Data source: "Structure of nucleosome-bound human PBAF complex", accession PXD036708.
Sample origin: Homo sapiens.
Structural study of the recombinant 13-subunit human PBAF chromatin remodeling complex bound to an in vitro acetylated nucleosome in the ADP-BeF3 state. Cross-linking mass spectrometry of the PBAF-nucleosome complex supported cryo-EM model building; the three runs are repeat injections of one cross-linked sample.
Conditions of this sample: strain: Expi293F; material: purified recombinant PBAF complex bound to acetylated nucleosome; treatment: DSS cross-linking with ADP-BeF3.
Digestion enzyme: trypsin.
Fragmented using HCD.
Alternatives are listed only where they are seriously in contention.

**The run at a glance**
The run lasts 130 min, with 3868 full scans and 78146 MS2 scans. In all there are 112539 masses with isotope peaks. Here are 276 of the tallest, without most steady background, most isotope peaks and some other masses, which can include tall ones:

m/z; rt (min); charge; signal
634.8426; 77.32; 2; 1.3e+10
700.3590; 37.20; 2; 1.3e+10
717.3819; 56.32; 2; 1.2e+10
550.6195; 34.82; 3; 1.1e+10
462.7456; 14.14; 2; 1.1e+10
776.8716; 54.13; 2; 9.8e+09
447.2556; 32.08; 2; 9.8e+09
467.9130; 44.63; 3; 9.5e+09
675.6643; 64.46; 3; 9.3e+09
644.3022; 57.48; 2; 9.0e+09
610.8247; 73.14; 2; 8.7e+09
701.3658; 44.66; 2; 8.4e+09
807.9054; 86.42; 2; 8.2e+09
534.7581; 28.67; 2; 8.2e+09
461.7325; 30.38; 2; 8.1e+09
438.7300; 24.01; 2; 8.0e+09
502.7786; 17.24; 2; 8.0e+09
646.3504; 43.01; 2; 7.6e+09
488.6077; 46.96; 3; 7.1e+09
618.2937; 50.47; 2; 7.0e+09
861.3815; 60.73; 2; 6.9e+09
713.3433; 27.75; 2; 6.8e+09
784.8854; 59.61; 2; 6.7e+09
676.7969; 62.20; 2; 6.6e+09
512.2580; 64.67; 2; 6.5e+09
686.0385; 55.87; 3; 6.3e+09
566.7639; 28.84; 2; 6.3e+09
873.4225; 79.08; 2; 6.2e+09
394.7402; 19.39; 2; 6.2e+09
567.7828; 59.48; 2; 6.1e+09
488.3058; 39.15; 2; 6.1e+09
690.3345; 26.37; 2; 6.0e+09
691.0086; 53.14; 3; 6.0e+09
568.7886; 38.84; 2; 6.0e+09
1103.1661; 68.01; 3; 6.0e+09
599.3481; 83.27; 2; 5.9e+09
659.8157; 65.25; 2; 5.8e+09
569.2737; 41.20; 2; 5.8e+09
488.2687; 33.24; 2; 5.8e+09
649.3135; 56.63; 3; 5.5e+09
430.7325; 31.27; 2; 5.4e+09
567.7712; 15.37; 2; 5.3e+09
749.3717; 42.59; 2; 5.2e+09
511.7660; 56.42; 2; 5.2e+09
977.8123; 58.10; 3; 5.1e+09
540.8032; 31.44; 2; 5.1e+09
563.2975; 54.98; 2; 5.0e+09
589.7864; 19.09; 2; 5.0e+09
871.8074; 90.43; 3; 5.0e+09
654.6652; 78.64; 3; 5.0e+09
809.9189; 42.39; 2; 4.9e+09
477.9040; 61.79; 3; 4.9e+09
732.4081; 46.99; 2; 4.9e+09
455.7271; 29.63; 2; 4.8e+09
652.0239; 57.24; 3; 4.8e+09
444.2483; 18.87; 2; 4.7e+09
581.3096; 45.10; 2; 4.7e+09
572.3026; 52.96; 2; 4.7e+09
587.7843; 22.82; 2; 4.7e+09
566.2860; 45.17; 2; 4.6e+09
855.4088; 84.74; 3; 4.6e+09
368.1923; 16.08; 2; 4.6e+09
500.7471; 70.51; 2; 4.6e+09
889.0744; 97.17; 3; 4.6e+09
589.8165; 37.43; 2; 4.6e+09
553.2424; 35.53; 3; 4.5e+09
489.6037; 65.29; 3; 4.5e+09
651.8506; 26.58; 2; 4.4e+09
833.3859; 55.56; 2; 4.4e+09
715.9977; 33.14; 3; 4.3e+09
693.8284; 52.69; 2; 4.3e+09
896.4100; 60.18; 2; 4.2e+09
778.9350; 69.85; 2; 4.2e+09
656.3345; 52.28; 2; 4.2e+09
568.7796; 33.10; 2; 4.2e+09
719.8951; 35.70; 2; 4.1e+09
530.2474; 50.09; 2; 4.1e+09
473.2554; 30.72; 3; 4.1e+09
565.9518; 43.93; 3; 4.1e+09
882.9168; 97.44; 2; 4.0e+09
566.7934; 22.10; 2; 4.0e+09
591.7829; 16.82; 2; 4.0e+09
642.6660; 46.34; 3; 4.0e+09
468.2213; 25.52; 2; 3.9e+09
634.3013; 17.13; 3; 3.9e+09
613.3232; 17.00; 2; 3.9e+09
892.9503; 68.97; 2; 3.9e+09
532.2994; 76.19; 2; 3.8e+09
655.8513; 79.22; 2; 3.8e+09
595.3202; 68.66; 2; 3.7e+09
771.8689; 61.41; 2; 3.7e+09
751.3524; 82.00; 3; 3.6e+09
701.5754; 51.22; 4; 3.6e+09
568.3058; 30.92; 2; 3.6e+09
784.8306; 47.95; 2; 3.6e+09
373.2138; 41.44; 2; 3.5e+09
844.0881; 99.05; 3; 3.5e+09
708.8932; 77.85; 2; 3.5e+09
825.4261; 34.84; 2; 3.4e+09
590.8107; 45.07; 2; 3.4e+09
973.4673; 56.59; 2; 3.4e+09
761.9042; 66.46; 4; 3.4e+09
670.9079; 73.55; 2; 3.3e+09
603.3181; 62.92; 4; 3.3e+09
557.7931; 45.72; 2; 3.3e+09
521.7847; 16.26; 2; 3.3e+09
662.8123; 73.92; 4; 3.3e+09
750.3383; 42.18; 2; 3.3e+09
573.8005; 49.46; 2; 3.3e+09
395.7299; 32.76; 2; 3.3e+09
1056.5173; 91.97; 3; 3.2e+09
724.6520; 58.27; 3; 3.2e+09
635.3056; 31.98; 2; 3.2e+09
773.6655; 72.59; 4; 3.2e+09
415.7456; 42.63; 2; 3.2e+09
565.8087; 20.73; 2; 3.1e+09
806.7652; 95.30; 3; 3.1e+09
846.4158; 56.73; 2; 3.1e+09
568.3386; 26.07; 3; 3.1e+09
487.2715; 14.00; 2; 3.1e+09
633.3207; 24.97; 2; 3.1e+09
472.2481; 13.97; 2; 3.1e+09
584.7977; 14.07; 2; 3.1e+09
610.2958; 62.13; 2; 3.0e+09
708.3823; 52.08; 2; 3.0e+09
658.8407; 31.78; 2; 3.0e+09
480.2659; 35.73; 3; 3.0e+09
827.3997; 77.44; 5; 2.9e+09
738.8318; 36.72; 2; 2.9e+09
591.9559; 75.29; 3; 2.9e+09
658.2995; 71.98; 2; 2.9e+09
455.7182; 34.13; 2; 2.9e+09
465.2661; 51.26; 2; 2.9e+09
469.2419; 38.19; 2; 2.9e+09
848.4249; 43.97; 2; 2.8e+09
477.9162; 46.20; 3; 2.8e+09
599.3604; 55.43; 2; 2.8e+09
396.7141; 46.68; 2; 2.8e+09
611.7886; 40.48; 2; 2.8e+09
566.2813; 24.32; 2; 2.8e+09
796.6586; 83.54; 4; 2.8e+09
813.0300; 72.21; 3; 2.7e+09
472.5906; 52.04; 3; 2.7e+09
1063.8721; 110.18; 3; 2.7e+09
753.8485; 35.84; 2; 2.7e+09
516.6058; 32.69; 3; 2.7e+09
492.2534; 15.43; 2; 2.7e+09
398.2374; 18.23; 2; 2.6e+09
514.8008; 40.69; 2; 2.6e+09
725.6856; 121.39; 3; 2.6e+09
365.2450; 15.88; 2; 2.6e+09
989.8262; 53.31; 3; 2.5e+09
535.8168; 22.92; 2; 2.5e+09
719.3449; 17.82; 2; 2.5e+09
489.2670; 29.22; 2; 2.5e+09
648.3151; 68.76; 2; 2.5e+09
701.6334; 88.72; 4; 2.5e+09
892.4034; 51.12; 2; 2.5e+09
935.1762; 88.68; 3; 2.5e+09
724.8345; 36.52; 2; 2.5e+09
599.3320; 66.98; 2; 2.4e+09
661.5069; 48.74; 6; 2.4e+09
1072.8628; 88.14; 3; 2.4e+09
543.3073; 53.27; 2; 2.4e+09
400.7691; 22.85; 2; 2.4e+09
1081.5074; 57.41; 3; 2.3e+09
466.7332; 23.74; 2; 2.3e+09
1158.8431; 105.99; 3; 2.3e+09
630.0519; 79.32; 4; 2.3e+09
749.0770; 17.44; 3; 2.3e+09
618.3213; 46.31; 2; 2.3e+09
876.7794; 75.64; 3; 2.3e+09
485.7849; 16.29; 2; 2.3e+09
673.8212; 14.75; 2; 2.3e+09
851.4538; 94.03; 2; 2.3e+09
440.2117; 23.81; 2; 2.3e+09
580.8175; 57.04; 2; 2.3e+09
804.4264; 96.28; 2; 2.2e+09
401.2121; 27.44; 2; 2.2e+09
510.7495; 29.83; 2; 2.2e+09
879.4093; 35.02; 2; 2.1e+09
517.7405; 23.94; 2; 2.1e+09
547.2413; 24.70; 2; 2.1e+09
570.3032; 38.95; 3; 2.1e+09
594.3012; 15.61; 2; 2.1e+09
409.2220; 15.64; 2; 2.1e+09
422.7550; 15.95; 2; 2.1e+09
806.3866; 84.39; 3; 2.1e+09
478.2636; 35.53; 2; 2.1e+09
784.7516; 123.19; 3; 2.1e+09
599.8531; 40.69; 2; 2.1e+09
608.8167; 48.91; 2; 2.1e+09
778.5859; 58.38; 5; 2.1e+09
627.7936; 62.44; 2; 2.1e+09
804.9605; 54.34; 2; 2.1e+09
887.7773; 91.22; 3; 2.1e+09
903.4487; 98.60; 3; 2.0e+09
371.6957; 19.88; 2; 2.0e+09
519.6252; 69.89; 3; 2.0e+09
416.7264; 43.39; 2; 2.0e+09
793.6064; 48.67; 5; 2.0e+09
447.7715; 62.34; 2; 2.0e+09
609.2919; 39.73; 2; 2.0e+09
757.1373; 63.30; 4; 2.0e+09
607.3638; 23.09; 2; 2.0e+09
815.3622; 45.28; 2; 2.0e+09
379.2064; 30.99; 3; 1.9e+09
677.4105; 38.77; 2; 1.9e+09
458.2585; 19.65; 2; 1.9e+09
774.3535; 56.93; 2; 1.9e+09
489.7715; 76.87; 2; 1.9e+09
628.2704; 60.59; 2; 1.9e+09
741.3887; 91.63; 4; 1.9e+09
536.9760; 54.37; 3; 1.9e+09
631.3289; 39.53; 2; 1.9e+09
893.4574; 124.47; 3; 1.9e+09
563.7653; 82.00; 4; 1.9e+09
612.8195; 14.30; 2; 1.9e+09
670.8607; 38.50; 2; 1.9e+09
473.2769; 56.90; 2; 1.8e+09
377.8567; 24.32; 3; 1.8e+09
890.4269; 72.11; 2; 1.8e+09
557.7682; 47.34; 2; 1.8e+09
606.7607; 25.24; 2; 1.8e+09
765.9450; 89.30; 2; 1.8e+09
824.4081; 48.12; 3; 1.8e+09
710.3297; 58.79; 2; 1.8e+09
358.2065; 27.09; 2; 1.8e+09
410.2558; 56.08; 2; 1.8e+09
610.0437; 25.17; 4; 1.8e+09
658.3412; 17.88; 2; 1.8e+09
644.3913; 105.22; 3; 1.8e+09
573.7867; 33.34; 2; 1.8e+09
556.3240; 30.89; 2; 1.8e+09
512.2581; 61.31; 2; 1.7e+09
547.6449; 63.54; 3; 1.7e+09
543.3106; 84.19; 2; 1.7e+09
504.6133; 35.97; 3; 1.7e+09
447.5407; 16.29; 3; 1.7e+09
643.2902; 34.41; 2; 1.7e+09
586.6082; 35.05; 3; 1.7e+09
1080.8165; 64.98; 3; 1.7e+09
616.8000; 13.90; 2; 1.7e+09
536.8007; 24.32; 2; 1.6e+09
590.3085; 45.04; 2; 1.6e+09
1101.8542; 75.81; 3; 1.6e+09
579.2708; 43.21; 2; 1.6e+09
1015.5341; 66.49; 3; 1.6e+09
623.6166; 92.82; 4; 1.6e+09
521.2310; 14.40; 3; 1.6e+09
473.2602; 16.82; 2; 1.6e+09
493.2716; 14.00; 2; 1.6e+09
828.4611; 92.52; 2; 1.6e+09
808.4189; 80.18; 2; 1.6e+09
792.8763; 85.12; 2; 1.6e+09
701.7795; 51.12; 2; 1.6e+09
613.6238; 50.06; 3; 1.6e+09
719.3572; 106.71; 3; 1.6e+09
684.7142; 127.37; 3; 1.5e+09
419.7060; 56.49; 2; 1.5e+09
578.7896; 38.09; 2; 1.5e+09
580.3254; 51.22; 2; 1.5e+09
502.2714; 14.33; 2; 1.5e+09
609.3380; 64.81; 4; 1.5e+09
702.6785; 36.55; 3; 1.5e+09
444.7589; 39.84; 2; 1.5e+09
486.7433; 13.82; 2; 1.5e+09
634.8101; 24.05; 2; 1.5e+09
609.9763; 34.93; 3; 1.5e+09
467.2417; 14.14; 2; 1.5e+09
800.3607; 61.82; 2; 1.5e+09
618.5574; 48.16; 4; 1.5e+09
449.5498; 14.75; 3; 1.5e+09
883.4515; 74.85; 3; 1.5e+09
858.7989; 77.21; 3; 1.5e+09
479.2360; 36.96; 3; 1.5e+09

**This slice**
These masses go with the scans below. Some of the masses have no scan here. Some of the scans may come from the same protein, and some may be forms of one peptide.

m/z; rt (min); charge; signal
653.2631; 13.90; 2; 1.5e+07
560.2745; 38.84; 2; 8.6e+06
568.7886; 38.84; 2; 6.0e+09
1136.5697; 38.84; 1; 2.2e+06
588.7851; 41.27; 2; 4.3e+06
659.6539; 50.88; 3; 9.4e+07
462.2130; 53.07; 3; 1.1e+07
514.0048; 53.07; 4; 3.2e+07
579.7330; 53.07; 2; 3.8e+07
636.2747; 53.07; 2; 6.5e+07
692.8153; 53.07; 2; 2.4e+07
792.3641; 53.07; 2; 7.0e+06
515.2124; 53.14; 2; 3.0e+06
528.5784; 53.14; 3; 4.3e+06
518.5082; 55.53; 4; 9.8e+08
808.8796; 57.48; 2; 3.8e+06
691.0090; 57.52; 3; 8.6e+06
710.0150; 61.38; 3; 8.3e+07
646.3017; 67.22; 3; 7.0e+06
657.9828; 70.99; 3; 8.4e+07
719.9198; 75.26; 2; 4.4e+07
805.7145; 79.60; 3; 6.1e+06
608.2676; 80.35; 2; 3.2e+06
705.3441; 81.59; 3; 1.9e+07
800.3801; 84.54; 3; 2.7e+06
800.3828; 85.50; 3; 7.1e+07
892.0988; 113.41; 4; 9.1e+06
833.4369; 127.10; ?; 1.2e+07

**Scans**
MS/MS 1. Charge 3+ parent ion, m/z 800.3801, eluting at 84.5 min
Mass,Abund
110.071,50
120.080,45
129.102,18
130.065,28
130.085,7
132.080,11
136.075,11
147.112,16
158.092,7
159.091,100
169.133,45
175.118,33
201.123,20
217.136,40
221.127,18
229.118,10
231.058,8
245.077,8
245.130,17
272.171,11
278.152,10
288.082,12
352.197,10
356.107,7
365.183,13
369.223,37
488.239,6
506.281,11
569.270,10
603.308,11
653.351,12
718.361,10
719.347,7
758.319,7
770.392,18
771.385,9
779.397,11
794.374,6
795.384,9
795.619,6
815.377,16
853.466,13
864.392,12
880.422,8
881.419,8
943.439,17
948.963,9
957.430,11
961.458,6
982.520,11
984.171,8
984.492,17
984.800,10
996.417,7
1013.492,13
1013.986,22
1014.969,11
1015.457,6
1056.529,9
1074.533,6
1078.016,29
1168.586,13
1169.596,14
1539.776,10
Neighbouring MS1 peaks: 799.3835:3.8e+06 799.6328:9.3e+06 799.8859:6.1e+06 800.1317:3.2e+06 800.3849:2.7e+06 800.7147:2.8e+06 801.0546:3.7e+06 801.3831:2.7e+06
Hits: no confident match

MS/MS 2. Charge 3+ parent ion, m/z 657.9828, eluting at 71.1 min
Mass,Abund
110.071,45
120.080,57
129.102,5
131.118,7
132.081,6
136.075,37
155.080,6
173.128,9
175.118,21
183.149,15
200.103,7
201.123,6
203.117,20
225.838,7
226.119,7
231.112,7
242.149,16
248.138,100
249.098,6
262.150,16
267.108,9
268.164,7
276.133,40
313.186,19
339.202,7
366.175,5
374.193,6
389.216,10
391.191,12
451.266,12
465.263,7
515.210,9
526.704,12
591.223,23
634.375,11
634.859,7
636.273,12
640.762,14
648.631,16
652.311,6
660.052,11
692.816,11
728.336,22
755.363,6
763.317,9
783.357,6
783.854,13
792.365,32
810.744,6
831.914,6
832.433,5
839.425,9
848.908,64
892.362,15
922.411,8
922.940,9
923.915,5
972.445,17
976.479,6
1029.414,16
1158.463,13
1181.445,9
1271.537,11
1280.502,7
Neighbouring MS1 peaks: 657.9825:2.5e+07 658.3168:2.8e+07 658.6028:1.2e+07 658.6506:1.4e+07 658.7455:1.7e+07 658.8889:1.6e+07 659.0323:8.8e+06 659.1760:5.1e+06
Hits:
- [Carbamidomethyl]-AFLQAILEHEEQDESR, toss-up
Peaks accounted for:
mz,ion
175.12,y1
262.15,y2
391.19,y3
763.32,y6
892.36,y7
1029.41,y8
515.21,y8 2+
1158.46,y9
1271.54,y10
636.27,y10 2+
692.82,y11 2+
728.34,y12 2+
792.37,y13 2+
848.91,y14 2+
276.13,b2
389.22,b3
783.36,y13-H2O 2+
783.85,y13-NH3 2+
248.14,a2
652.31,parent-NH3 3+
200.10,QA internal
242.15,LQ internal
249.10,EH-H2O internal
267.11,EH internal
313.19,LQA internal
110.07,immonium H
120.08,immonium F

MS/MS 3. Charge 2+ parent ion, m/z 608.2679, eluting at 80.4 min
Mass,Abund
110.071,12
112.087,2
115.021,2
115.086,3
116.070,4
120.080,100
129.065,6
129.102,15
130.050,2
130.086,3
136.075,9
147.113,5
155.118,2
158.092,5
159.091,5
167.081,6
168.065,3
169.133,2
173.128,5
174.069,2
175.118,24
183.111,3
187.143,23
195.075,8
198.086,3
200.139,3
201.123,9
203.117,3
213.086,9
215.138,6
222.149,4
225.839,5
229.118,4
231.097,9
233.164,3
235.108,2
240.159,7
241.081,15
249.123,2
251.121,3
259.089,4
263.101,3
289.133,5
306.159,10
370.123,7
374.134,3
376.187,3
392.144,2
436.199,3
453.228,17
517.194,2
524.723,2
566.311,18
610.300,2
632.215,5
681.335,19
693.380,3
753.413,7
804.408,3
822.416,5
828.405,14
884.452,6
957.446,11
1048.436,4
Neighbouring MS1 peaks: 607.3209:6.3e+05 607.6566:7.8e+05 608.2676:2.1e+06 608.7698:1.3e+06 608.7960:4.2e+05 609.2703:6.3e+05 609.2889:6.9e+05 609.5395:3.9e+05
Hits:
- EEEFDLFMR, near certain
Peaks accounted for:
mz,ion
175.12,y1
306.16,y2
453.23,y3
566.31,y4
681.34,y5
828.41,y6
957.45,y7
259.09,b2
158.09,y1-NH3
289.13,y2-NH3
436.20,y3-NH3
241.08,b2-H2O
370.12,b3-H2O
517.19,b4-H2O
632.22,b5-H2O
231.10,a2
201.12,DL-CO internal
229.12,DL internal
235.11,FD-CO internal
263.10,FD internal
374.13,EFD-H2O internal
376.19,FDL internal
392.14,EFD internal
112.09,immonium R-NH3
120.08,immonium F

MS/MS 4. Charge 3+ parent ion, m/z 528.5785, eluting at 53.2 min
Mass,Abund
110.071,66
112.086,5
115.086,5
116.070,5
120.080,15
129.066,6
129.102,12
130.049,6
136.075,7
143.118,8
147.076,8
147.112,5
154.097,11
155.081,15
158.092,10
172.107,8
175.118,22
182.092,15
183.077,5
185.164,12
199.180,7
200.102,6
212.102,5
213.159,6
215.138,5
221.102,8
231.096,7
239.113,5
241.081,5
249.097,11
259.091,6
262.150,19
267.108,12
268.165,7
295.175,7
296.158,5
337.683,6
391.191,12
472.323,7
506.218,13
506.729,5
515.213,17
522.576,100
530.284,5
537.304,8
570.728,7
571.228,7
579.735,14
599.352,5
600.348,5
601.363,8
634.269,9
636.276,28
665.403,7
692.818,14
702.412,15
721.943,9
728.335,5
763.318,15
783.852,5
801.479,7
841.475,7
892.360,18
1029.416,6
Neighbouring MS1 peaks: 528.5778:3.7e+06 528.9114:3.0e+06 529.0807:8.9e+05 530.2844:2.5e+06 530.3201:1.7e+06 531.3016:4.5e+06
Hits:
- QAILEHEEQDESR, near certain
Peaks accounted for:
mz,ion
175.12,y1
262.15,y2
391.19,y3
506.22,y4
763.32,y6
892.36,y7
1029.42,y8
515.21,y8 2+
579.74,y9 2+
636.28,y10 2+
692.82,y11 2+
728.34,y12 2+
200.10,b2
158.09,y1-NH3
570.73,y9-H2O 2+
182.09,b2-H2O
183.08,b2-NH3
295.18,b3-H2O
296.16,b3-NH3
537.30,b5-H2O
337.68,b6-H2O 2+
172.11,a2
522.58,parent-H2O 3+
231.10,EE-CO internal
239.11,EH-CO internal
241.08,EE-H2O internal
249.10,EH-H2O internal
259.09,EE internal
267.11,EH internal
110.07,immonium H
112.09,immonium R-NH3
571.23,y9-H2O 2+ iso1

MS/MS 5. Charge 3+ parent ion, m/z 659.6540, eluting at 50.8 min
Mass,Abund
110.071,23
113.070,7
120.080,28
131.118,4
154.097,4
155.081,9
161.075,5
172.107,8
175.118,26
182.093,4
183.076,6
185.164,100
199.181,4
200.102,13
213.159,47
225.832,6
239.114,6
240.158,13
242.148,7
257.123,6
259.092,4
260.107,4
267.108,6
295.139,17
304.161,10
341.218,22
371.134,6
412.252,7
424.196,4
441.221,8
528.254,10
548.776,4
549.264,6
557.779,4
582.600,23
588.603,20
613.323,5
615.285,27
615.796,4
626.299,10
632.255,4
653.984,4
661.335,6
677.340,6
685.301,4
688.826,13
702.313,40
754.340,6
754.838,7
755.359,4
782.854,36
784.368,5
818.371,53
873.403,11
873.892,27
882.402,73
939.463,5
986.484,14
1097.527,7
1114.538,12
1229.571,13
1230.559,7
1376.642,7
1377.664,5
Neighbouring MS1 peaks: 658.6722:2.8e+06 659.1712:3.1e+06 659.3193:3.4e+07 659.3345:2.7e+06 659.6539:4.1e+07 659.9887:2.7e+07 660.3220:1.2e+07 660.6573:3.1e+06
Hits:
- VIQAGMFDQKSSSHERR picked at isotope +1, very likely
Peaks accounted for:
mz,ion
175.12,y1
986.48,y8
1114.54,y9
557.78,y9 2+
1229.57,y10
615.29,y10 2+
1376.64,y11
688.83,y11 2+
754.34,y12 2+
782.85,y13 2+
818.37,y14 2+
882.40,y15 2+
588.60,y15 3+
626.30,y16 3+
213.16,b2
341.22,b3
412.25,b4
1097.53,y9-NH3
548.78,y9-H2O 2+
549.26,y9-NH3 2+
873.40,y15-H2O 2+
873.89,y15-NH3 2+
185.16,a2
242.15,IQ internal
257.12,QAG internal
110.07,immonium H
120.08,immonium F
754.84,y12 2+ iso1

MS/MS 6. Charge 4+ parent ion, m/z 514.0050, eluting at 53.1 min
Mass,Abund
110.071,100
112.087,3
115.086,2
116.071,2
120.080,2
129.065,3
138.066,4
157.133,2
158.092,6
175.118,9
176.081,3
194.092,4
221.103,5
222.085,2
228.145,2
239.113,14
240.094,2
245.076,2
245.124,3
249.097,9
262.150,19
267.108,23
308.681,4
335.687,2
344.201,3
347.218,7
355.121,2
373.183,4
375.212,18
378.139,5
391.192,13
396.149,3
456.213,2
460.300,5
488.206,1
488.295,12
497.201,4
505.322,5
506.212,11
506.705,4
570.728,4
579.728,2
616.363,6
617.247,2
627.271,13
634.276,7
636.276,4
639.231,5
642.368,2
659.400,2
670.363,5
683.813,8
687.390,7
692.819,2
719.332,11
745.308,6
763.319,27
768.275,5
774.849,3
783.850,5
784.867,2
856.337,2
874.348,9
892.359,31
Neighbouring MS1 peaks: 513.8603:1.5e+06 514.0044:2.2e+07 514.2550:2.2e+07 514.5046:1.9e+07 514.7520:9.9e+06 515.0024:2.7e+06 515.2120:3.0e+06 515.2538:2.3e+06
Hits: not identified

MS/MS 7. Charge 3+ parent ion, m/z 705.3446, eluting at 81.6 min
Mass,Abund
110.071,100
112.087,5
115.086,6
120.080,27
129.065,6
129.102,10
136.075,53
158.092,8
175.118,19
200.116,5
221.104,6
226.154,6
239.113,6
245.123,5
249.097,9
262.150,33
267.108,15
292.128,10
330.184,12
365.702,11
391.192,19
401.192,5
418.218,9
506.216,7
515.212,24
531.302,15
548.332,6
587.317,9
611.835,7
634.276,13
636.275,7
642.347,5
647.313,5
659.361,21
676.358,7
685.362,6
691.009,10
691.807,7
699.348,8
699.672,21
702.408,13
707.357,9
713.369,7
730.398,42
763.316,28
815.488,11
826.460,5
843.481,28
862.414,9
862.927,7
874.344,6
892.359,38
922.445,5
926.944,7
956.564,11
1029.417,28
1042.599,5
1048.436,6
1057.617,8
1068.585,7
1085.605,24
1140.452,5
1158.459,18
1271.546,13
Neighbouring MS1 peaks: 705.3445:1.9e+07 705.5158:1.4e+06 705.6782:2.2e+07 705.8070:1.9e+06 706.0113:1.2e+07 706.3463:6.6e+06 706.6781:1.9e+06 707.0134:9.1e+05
Against scan 4, this peptide measures about 530.30 Da heavier. Recurring here: that scan's y2, y3, y4, y6, y7, y8, y8 2+ and y10 2+. Shifted by that mass: scan 4's b2 to 730.40 (b6 here).
Hits:
- [Carbamyl]-RAFLQAILEHEEQDESR, very likely
Peaks accounted for:
mz,ion
175.12,y1
262.15,y2
391.19,y3
506.22,y4
634.28,y5
763.32,y6
892.36,y7
1029.42,y8
515.21,y8 2+
1158.46,y9
1271.55,y10
636.28,y10 2+
922.45,y15 2+
200.12,b1
418.22,b3
531.30,b4
659.36,b5
330.18,b5 2+
730.40,b6
365.70,b6 2+
843.48,b7
956.56,b8
1085.61,b9
611.84,b10 2+
676.36,b11 2+
862.41,b14 2+
926.94,b15 2+
158.09,y1-NH3
245.12,y2-NH3
874.34,y7-H2O
1140.45,y9-H2O
401.19,b3-NH3
713.37,b6-NH3
826.46,b7-NH3
1068.59,b9-NH3
815.49,a7
1057.62,a9
699.67,parent-NH3 3+
239.11,EH-CO internal
249.10,EH-H2O internal
267.11,EH internal
110.07,immonium H
112.09,immonium R-NH3
120.08,immonium F

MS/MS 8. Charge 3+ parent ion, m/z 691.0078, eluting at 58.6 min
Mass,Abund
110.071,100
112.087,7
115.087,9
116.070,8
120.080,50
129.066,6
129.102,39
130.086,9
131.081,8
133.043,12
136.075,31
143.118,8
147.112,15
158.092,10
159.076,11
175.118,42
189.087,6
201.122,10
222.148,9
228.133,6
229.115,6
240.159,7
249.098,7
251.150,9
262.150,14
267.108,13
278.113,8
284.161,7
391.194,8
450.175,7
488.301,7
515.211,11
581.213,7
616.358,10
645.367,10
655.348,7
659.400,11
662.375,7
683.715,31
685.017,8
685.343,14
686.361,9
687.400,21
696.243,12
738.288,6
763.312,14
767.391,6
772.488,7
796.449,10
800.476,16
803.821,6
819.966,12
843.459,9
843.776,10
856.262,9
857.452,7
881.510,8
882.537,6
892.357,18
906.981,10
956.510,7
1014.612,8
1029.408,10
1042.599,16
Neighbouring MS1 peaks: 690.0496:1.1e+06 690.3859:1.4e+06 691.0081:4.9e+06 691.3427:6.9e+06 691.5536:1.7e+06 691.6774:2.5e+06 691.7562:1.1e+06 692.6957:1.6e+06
Compared with scan 7, the neutral mass is about 43.01 Da lighter. The peaks in common include that scan's y1, y2, y3, y6, y7, y8 and y8 2+. Shifted by that mass: scan 7's b4 to 488.30, b5 to 616.36, b6 to 687.40, b7 to 800.48, b9 to 1042.60.
Hits:
- RAFLQAILEHEEQDESR, near certain
Peaks accounted for:
mz,ion
175.12,y1
262.15,y2
391.19,y3
763.31,y6
892.36,y7
1029.41,y8
515.21,y8 2+
488.30,b4
616.36,b5
687.40,b6
800.48,b7
1042.60,b9
158.09,y1-NH3
659.40,a6
1014.61,a9
685.02,parent-H2O 3+
685.34,parent-NH3 3+
249.10,EH-H2O internal
267.11,EH internal
110.07,immonium H
112.09,immonium R-NH3
120.08,immonium F

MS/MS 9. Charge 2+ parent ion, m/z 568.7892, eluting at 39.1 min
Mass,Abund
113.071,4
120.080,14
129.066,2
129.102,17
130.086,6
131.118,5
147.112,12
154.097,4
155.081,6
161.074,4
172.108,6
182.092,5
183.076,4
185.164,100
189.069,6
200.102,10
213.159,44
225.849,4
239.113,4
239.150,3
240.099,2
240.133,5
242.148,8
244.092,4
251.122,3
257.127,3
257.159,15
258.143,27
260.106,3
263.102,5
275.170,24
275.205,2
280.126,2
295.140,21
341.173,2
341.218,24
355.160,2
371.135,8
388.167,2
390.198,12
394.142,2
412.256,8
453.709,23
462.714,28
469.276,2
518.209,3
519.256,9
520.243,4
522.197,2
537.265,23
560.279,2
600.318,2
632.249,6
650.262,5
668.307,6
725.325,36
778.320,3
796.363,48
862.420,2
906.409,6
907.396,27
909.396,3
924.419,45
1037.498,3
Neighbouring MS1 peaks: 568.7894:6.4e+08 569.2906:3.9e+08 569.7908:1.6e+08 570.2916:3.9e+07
Hits:
- VIQAGMFDQK, near certain
Peaks accounted for:
mz,ion
147.11,y1
275.17,y2
390.20,y3
537.27,y4
668.31,y5
725.33,y6
796.36,y7
924.42,y8
462.71,y8 2+
1037.50,y9
519.26,y9 2+
213.16,b2
341.22,b3
412.26,b4
469.28,b5
600.32,b6
129.10,y1-H2O
130.09,y1-NH3
257.16,y2-H2O
258.14,y2-NH3
520.24,y4-NH3
906.41,y8-H2O
907.40,y8-NH3
453.71,y8-H2O 2+
185.16,a2
560.28,parent-NH3 2+
129.07,AG internal
161.07,GM-CO internal
172.11,QA-CO internal
189.07,GM internal
200.10,QA internal
242.15,IQ internal
244.09,DQ internal
260.11,AGM internal
263.10,FD internal
394.14,MFD internal
522.20,MFDQ internal
120.08,immonium F

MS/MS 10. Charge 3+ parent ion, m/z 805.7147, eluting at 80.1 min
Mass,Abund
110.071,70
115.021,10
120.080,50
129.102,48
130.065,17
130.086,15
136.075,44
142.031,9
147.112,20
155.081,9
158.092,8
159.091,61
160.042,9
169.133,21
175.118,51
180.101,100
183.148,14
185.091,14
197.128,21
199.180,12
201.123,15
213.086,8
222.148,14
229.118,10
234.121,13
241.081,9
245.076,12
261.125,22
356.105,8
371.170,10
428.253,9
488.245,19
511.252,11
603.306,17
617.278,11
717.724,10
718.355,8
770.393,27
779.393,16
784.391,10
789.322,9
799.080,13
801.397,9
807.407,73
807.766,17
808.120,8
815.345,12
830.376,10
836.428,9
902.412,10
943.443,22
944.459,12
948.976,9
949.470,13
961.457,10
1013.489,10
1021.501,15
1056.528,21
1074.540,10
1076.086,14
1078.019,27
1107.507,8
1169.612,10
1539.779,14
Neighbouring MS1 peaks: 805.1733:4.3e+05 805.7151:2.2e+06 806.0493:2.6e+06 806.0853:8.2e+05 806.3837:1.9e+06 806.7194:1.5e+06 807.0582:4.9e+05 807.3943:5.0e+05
Hits: none found

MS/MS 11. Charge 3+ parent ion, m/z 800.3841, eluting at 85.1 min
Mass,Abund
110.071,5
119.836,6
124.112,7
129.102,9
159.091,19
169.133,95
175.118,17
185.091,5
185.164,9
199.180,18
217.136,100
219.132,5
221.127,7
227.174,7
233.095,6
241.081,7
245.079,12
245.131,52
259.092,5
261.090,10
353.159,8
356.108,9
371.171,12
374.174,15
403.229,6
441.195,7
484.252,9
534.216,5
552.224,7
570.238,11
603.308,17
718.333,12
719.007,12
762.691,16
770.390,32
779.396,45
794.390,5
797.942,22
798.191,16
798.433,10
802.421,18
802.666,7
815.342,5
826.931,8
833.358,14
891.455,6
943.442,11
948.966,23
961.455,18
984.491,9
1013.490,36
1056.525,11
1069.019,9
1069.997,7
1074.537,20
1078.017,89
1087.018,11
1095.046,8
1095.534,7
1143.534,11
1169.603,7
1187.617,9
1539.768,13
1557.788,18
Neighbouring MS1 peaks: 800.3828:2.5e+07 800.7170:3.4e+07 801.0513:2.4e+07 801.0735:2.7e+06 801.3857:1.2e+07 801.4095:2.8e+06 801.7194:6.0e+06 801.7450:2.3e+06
Hits: unidentified

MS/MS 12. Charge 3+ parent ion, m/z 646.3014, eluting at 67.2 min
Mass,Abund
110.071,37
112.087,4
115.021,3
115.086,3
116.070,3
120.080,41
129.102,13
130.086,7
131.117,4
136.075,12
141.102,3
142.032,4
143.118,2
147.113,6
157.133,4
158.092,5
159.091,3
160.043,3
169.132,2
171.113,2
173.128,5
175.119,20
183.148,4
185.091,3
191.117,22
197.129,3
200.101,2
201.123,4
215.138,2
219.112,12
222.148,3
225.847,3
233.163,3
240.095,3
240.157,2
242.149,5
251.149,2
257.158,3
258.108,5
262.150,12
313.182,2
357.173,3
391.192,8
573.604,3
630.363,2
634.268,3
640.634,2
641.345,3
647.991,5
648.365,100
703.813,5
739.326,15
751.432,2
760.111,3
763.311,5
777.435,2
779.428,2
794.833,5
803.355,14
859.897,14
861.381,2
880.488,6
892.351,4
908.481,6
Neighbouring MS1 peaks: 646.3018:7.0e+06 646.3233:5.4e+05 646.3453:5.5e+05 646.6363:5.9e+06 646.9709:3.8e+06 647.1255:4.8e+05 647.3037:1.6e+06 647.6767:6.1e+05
Relative to scan 8, the neutral mass is about 134.12 Da lighter. The peaks in common include that scan's y1, y2, y3, y6 and y7. Shifted by that mass: scan 8's b9 to 908.48 (b8 here).
Hits:
- AFLQAILEHEEQDESR plus a sodium ion in place of a proton (+21.982 Da), site not determined, very likely
Peaks accounted for:
mz,ion
175.12,y1
262.15,y2
391.19,y3
763.31,y6
892.35,y7
703.81,y11 2+
739.33,y12 2+
803.36,y13 2+
859.90,y14 2+
573.60,y14 3+
219.11,b2
908.48,b8
158.09,y1-NH3
191.12,a2
880.49,a8
640.63,parent-NH3 3+
200.10,QA internal
240.10,EQ-H2O internal
242.15,LQ internal
258.11,EQ internal
110.07,immonium H
112.09,immonium R-NH3
120.08,immonium F

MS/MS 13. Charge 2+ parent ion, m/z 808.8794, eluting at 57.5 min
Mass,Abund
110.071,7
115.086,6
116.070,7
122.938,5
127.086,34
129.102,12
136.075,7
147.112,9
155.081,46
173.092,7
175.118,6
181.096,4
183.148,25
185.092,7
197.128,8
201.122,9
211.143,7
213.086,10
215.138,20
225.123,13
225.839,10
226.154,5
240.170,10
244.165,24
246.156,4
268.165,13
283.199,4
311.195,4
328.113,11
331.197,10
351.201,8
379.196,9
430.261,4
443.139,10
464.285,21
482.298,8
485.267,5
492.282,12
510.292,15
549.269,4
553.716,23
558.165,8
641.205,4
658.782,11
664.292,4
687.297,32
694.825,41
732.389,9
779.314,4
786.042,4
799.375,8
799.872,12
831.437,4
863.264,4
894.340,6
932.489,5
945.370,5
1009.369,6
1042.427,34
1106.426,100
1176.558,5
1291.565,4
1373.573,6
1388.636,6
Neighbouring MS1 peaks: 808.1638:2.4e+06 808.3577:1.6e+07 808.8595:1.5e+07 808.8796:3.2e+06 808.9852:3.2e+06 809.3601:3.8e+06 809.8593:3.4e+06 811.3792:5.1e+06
Hits:
- EVPDDETVNQMIAR, very likely
Peaks accounted for:
mz,ion
175.12,y1
246.16,y2
732.39,y6
831.44,y7
932.49,y8
1176.56,y10
1291.57,y11
1388.64,y12
694.83,y12 2+
201.12,a2
799.87,parent-H2O 2+

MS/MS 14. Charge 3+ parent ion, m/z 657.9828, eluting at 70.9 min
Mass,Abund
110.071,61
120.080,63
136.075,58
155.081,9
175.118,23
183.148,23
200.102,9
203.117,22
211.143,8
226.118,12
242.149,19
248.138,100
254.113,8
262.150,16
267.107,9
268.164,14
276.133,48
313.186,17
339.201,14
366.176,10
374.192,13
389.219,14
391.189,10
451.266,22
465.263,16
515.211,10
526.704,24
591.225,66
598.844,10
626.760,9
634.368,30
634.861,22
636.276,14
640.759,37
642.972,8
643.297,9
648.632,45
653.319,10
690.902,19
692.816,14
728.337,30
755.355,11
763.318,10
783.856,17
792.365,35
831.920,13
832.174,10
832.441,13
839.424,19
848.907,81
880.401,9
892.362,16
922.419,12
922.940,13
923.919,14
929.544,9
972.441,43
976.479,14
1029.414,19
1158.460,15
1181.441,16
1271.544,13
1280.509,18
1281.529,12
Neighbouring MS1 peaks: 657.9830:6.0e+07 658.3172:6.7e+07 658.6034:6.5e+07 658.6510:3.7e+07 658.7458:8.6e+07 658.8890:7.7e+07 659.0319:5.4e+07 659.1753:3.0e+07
Relative to scan 12, this peptide measures about 35.04 Da heavier. Recurring here: that scan's y1, y2, y3, y6 and y7.
Hits:
- [Carbamidomethyl]-AFLQAILEHEEQDESR, toss-up
Peaks accounted for:
mz,ion
175.12,y1
262.15,y2
391.19,y3
763.32,y6
892.36,y7
1029.41,y8
515.21,y8 2+
1158.46,y9
1271.54,y10
636.28,y10 2+
692.82,y11 2+
728.34,y12 2+
792.37,y13 2+
848.91,y14 2+
276.13,b2
389.22,b3
783.86,y13-NH3 2+
248.14,a2
200.10,QA internal
242.15,LQ internal
267.11,EH internal
313.19,LQA internal
110.07,immonium H
120.08,immonium F

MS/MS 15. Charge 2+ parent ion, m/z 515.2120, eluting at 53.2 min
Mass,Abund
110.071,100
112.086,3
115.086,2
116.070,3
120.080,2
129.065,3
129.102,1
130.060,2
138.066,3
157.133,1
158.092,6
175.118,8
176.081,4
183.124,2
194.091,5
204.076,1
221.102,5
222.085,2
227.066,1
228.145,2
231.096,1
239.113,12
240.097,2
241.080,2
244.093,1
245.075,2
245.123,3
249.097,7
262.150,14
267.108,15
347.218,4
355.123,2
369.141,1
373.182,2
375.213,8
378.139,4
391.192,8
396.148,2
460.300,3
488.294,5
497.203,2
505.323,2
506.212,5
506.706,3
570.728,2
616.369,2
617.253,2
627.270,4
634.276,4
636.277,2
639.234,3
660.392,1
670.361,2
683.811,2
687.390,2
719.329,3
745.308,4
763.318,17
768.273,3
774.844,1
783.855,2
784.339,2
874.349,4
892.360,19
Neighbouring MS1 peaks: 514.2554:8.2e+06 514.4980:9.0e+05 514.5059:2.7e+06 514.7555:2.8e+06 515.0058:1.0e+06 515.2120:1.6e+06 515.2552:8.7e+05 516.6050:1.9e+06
Compared with scan 4, the neutral mass is about 554.30 Da lighter. The two peak together, so the shorter may have broken off the longer in the ion source. Shared peaks include that scan's y1, y2, y3, y6 and y7.
Hits:
- HEEQDESR, near certain
Peaks accounted for:
mz,ion
175.12,y1
262.15,y2
391.19,y3
634.28,y5
763.32,y6
892.36,y7
267.11,b2
396.15,b3
639.23,b5
768.27,b6
158.09,y1-NH3
245.12,y2-NH3
373.18,y3-H2O
617.25,y5-NH3
745.31,y6-H2O
874.35,y7-H2O
249.10,b2-H2O
378.14,b3-H2O
239.11,a2
227.07,DE-H2O internal
244.09,QD internal
245.08,DE internal
110.07,immonium H
112.09,immonium R-NH3

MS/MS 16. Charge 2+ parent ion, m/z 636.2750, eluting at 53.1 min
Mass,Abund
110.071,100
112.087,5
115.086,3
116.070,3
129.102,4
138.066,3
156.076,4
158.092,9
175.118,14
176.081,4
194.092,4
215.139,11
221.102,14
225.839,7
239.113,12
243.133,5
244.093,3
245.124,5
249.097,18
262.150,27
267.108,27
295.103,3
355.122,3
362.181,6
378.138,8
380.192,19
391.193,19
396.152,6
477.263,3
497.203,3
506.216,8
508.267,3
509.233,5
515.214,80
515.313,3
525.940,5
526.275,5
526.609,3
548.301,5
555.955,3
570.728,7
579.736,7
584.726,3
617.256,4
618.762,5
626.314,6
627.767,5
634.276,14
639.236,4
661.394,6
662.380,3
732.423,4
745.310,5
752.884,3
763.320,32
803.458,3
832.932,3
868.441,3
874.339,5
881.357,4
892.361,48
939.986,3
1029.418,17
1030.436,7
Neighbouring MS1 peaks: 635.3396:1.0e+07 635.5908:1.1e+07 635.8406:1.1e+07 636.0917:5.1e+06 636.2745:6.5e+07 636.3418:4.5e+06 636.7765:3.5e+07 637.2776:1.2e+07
Compared with scan 15, this peptide measures about 242.13 Da heavier. Recurring here: that scan's y1, y2, y3, y5, y6 and y7. Shifted by that mass: scan 15's b2 to 509.23 (b4 here), b5 to 881.36 (b7 here).
Hits:
- LEHEEQDESR, near certain
Peaks accounted for:
mz,ion
175.12,y1
262.15,y2
391.19,y3
506.22,y4
634.28,y5
763.32,y6
892.36,y7
1029.42,y8
515.21,y8 2+
579.74,y9 2+
243.13,b2
380.19,b3
509.23,b4
881.36,b7
158.09,y1-NH3
245.12,y2-NH3
617.26,y5-NH3
745.31,y6-H2O
570.73,y9-H2O 2+
362.18,b3-H2O
215.14,a2
627.77,parent-NH3 2+
239.11,EH-CO internal
244.09,QD internal
249.10,EH-H2O internal
267.11,EH internal
378.14,EHE-H2O internal
396.15,EHE internal
110.07,immonium H
112.09,immonium R-NH3

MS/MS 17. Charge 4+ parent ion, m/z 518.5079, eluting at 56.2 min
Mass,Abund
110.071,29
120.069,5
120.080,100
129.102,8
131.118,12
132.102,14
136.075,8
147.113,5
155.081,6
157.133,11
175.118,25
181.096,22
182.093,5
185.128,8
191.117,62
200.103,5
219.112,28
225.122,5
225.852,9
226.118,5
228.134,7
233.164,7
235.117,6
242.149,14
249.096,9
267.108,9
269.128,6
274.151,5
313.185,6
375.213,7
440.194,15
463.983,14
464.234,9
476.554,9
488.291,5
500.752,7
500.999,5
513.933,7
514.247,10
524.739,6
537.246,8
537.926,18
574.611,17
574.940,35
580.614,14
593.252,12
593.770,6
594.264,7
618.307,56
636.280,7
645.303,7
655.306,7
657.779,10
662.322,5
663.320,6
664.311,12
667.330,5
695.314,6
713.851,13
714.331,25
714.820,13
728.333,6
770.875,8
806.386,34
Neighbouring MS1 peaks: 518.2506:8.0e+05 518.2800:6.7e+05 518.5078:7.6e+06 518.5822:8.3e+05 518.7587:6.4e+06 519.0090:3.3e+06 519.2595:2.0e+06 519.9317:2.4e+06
Hits: no peptide assigned

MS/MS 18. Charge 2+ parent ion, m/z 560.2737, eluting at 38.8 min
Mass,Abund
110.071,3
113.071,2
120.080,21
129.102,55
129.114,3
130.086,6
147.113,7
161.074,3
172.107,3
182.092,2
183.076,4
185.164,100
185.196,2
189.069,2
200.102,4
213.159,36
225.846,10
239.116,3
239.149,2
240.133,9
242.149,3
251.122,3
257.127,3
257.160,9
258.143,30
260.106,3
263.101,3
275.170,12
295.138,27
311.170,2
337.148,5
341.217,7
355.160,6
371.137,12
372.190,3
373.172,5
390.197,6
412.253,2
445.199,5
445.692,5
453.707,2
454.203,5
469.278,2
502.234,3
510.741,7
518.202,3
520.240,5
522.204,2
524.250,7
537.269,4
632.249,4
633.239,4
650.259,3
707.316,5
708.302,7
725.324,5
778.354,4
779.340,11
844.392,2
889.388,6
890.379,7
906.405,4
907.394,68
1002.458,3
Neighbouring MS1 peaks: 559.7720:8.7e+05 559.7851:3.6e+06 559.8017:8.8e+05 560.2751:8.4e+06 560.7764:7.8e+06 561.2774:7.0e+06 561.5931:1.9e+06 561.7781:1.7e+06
Hits: none found

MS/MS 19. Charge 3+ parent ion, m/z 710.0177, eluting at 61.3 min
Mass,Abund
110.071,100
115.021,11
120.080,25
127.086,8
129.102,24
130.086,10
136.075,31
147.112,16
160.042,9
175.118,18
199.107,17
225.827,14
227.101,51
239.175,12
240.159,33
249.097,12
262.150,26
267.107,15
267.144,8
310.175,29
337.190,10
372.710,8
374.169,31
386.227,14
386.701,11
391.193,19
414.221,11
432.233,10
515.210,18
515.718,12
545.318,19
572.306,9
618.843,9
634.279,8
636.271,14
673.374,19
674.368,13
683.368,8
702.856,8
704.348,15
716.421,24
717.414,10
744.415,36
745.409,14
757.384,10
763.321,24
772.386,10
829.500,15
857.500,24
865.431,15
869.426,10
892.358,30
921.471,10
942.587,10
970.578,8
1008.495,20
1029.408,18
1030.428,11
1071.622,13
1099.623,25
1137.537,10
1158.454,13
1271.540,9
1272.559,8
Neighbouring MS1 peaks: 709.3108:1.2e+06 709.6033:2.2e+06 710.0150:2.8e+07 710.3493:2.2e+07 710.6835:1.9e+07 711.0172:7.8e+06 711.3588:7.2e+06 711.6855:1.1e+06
Relative to scan 8, this peptide measures about 57.03 Da heavier. Shared peaks include scan 8's y1, y2, y3, y6, y7, y8 and y8 2+. Shifted by that mass: that scan's b4 to 545.32, b5 to 673.37, b6 to 744.42, b7 to 857.50, b9 to 1099.62.
Hits:
- [Carbamidomethyl]-RAFLQAILEHEEQDESR, likely
Peaks accounted for:
mz,ion
175.12,y1
262.15,y2
391.19,y3
634.28,y5
763.32,y6
892.36,y7
1029.41,y8
515.21,y8 2+
1158.45,y9
1271.54,y10
636.27,y10 2+
432.23,b3
545.32,b4
673.37,b5
337.19,b5 2+
744.42,b6
372.71,b6 2+
857.50,b7
970.58,b8
1099.62,b9
618.84,b10 2+
683.37,b11 2+
869.43,b14 2+
374.17,y3-NH3
414.22,b3-H2O
674.37,b11-H2O 2+
716.42,a6
829.50,a7
942.59,a8
1071.62,a9
704.35,parent-NH3 3+
249.10,EH-H2O internal
267.11,EH internal
110.07,immonium H
120.08,immonium F

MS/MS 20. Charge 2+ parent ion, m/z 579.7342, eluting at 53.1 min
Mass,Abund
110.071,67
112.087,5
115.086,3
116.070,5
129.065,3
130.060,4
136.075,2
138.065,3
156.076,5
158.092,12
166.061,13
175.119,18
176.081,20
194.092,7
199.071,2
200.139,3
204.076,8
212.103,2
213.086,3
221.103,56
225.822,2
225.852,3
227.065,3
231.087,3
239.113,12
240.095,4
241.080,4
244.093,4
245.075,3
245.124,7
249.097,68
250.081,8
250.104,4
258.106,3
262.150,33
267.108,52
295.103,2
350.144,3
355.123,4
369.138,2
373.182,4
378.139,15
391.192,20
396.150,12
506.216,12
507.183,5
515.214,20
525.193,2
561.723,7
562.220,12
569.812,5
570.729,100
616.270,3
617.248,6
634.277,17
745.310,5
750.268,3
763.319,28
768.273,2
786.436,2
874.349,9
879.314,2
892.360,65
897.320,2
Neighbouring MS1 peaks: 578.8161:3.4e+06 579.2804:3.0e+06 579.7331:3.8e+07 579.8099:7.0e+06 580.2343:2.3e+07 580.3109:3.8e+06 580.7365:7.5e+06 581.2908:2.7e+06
Compared with scan 16, the neutral mass is about 113.08 Da lighter. The two peak together, so the shorter may have broken off the longer in the ion source. Recurring here: that scan's y1, y2, y3, y4, y5, y6, y7 and y8 2+. Moved by the same mass: that scan's b3 to 267.11 (b2 here), b4 to 396.15 (b3 here), b7 to 768.27 (b6 here).
Hits:
- EHEEQDESR, near certain
Peaks accounted for:
mz,ion
175.12,y1
262.15,y2
391.19,y3
506.22,y4
634.28,y5
763.32,y6
892.36,y7
515.21,y8 2+
267.11,b2
396.15,b3
525.19,b4
768.27,b6
897.32,b7
158.09,y1-NH3
245.12,y2-NH3
373.18,y3-H2O
616.27,y5-H2O
617.25,y5-NH3
745.31,y6-H2O
874.35,y7-H2O
249.10,b2-H2O
378.14,b3-H2O
507.18,b4-H2O
750.27,b6-H2O
879.31,b7-H2O
239.11,a2
570.73,parent-H2O 2+
227.07,DE-H2O internal
240.10,EQ-H2O internal
244.09,QD internal
245.08,DE internal
258.11,EQ internal
110.07,immonium H
112.09,immonium R-NH3

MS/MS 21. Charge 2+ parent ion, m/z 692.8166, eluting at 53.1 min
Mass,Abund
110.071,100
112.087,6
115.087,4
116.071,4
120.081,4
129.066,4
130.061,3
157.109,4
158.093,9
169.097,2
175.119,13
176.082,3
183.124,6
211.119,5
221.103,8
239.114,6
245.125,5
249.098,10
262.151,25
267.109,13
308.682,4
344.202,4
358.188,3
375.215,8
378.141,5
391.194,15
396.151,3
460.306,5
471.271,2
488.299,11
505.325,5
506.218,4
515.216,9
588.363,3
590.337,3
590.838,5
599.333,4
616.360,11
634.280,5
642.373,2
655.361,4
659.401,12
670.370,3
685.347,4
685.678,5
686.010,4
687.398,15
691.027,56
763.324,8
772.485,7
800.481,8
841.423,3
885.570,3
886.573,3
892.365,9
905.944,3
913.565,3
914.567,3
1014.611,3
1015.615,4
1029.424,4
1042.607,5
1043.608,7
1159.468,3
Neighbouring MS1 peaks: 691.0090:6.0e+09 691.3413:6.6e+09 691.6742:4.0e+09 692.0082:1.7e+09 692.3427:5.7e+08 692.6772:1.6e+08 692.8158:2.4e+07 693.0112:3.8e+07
Against scan 16, the neutral mass is about 113.08 Da heavier. The two peak together, so the shorter may have broken off the longer in the ion source. Recurring here: scan 16's y2, y3, y4, y5, y6, y7, y8 and y8 2+.
Hits:
- ILEHEEQDESR, near certain
Peaks accounted for:
mz,ion
175.12,y1
262.15,y2
391.19,y3
506.22,y4
634.28,y5
763.32,y6
892.37,y7
1029.42,y8
515.22,y8 2+
157.11,y1-H2O
158.09,y1-NH3
245.13,y2-NH3
378.14,EHE-H2O internal
396.15,EHE internal
110.07,immonium H
112.09,immonium R-NH3

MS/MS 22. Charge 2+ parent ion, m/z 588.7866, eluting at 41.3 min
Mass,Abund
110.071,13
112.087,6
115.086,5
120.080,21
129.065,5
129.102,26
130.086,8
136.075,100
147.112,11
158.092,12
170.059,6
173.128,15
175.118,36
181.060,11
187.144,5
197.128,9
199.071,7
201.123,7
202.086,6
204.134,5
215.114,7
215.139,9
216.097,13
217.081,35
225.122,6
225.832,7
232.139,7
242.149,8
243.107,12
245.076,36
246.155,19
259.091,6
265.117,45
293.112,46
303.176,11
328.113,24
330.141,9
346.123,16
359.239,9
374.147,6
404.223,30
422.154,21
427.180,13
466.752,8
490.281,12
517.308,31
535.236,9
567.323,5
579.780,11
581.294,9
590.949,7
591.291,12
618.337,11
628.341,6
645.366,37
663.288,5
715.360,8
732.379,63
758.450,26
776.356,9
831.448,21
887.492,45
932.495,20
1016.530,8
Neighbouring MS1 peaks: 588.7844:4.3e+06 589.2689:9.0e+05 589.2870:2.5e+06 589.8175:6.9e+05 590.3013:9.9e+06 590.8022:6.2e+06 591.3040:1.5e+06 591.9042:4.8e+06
Relative to scan 13, this peptide measures about 440.19 Da lighter. Shared peaks include that scan's y1, y2, y6, y7 and y8.
Hits:
- DETVNQMIAR, near certain
Peaks accounted for:
mz,ion
175.12,y1
246.16,y2
359.24,y3
490.28,y4
618.34,y5
732.38,y6
831.45,y7
932.50,y8
466.75,y8 2+
245.08,b2
346.12,b3
158.09,y1-NH3
328.11,b3-H2O
427.18,b4-H2O
217.08,a2
579.78,parent-H2O 2+
374.15,NQM internal
112.09,immonium R-NH3

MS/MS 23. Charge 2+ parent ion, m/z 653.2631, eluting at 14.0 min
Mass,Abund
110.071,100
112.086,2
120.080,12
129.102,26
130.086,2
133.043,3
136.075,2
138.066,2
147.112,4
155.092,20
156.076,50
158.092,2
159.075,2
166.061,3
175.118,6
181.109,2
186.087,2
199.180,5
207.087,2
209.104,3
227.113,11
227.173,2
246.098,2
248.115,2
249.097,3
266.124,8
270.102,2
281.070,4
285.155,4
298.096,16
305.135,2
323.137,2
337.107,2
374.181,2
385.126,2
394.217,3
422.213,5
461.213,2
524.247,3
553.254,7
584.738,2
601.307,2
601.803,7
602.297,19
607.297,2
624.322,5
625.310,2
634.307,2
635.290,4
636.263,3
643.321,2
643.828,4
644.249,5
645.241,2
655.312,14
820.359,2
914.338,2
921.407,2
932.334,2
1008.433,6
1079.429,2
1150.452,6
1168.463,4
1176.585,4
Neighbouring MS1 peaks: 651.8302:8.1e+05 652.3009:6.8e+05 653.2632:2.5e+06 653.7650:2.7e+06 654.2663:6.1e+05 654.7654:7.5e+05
Hits:
- HC[Carbamidomethyl]STGSGSASFAH, near certain
Peaks accounted for:
mz,ion
156.08,y1
227.11,y2
374.18,y3
461.21,y4
820.36,y9
921.41,y10
1008.43,y11
1168.46,y12
584.74,y12 2+
298.10,b2
385.13,b3
1150.45,b12
138.07,y1-H2O
209.10,y2-H2O
914.34,b10-H2O
270.10,a2
159.08,TG internal
110.07,immonium H
120.08,immonium F
133.04,immonium C(cam)

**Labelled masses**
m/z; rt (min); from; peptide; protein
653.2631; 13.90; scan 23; HC[Carbamidomethyl]STGSGSASFAH; SMARCA4
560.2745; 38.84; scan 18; unknown; -
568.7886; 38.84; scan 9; VIQAGMFDQK; SMARCA4 (or a close relative)
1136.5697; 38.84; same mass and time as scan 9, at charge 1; VIQAGMFDQK; SMARCA4 (or a close relative)
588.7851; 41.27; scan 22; DETVNQMIAR; SMARCA4
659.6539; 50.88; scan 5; VIQAGMFDQKSSSHERR picked at isotope +1; SMARCA4 (or a close relative)
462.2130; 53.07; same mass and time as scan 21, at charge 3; ILEHEEQDESR; SMARCA4
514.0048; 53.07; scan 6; unknown; -
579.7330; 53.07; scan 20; EHEEQDESR; SMARCA4
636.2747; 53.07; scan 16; LEHEEQDESR; SMARCA4
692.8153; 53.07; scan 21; ILEHEEQDESR; SMARCA4
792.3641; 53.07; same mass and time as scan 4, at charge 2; QAILEHEEQDESR; SMARCA4
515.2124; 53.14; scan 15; HEEQDESR; SMARCA4
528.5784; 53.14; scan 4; QAILEHEEQDESR; SMARCA4
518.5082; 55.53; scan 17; unknown; -
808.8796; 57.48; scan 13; EVPDDETVNQMIAR; SMARCA4
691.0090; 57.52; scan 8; RAFLQAILEHEEQDESR; SMARCA4
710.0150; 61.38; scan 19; [Carbamidomethyl]-RAFLQAILEHEEQDESR (uncertain); SMARCA4, if the peptide is right
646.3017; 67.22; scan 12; AFLQAILEHEEQDESR with a sodium ion in place of a proton (+21.982 Da) (unlocalised); SMARCA4
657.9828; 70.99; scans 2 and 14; [Carbamidomethyl]-AFLQAILEHEEQDESR (uncertain); SMARCA4, if the peptide is right
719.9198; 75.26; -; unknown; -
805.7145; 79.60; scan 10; unknown; -
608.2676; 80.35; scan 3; EEEFDLFMR; SMARCA4 (or a close relative)
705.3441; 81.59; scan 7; [Carbamyl]-RAFLQAILEHEEQDESR; SMARCA4
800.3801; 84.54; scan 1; unknown; -
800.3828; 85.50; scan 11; unknown; -
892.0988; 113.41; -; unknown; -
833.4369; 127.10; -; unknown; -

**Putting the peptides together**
- Scans 3, 4, 5, 7, 8, 9, 12, 13, 15, 16, 20, 21, 22 and 23: 13 peptides of SWI/SNF-related matrix-associated actin-dependent regulator of chromatin subfamily A member 4 (SMARCA4, P51532). These scans cover residues 1228-1273, 1295-1308 and 1310-1318 of its 1647 residues. 3 of the peptides could also come from a close relative. Scans 2, 14 and 19 may belong here too.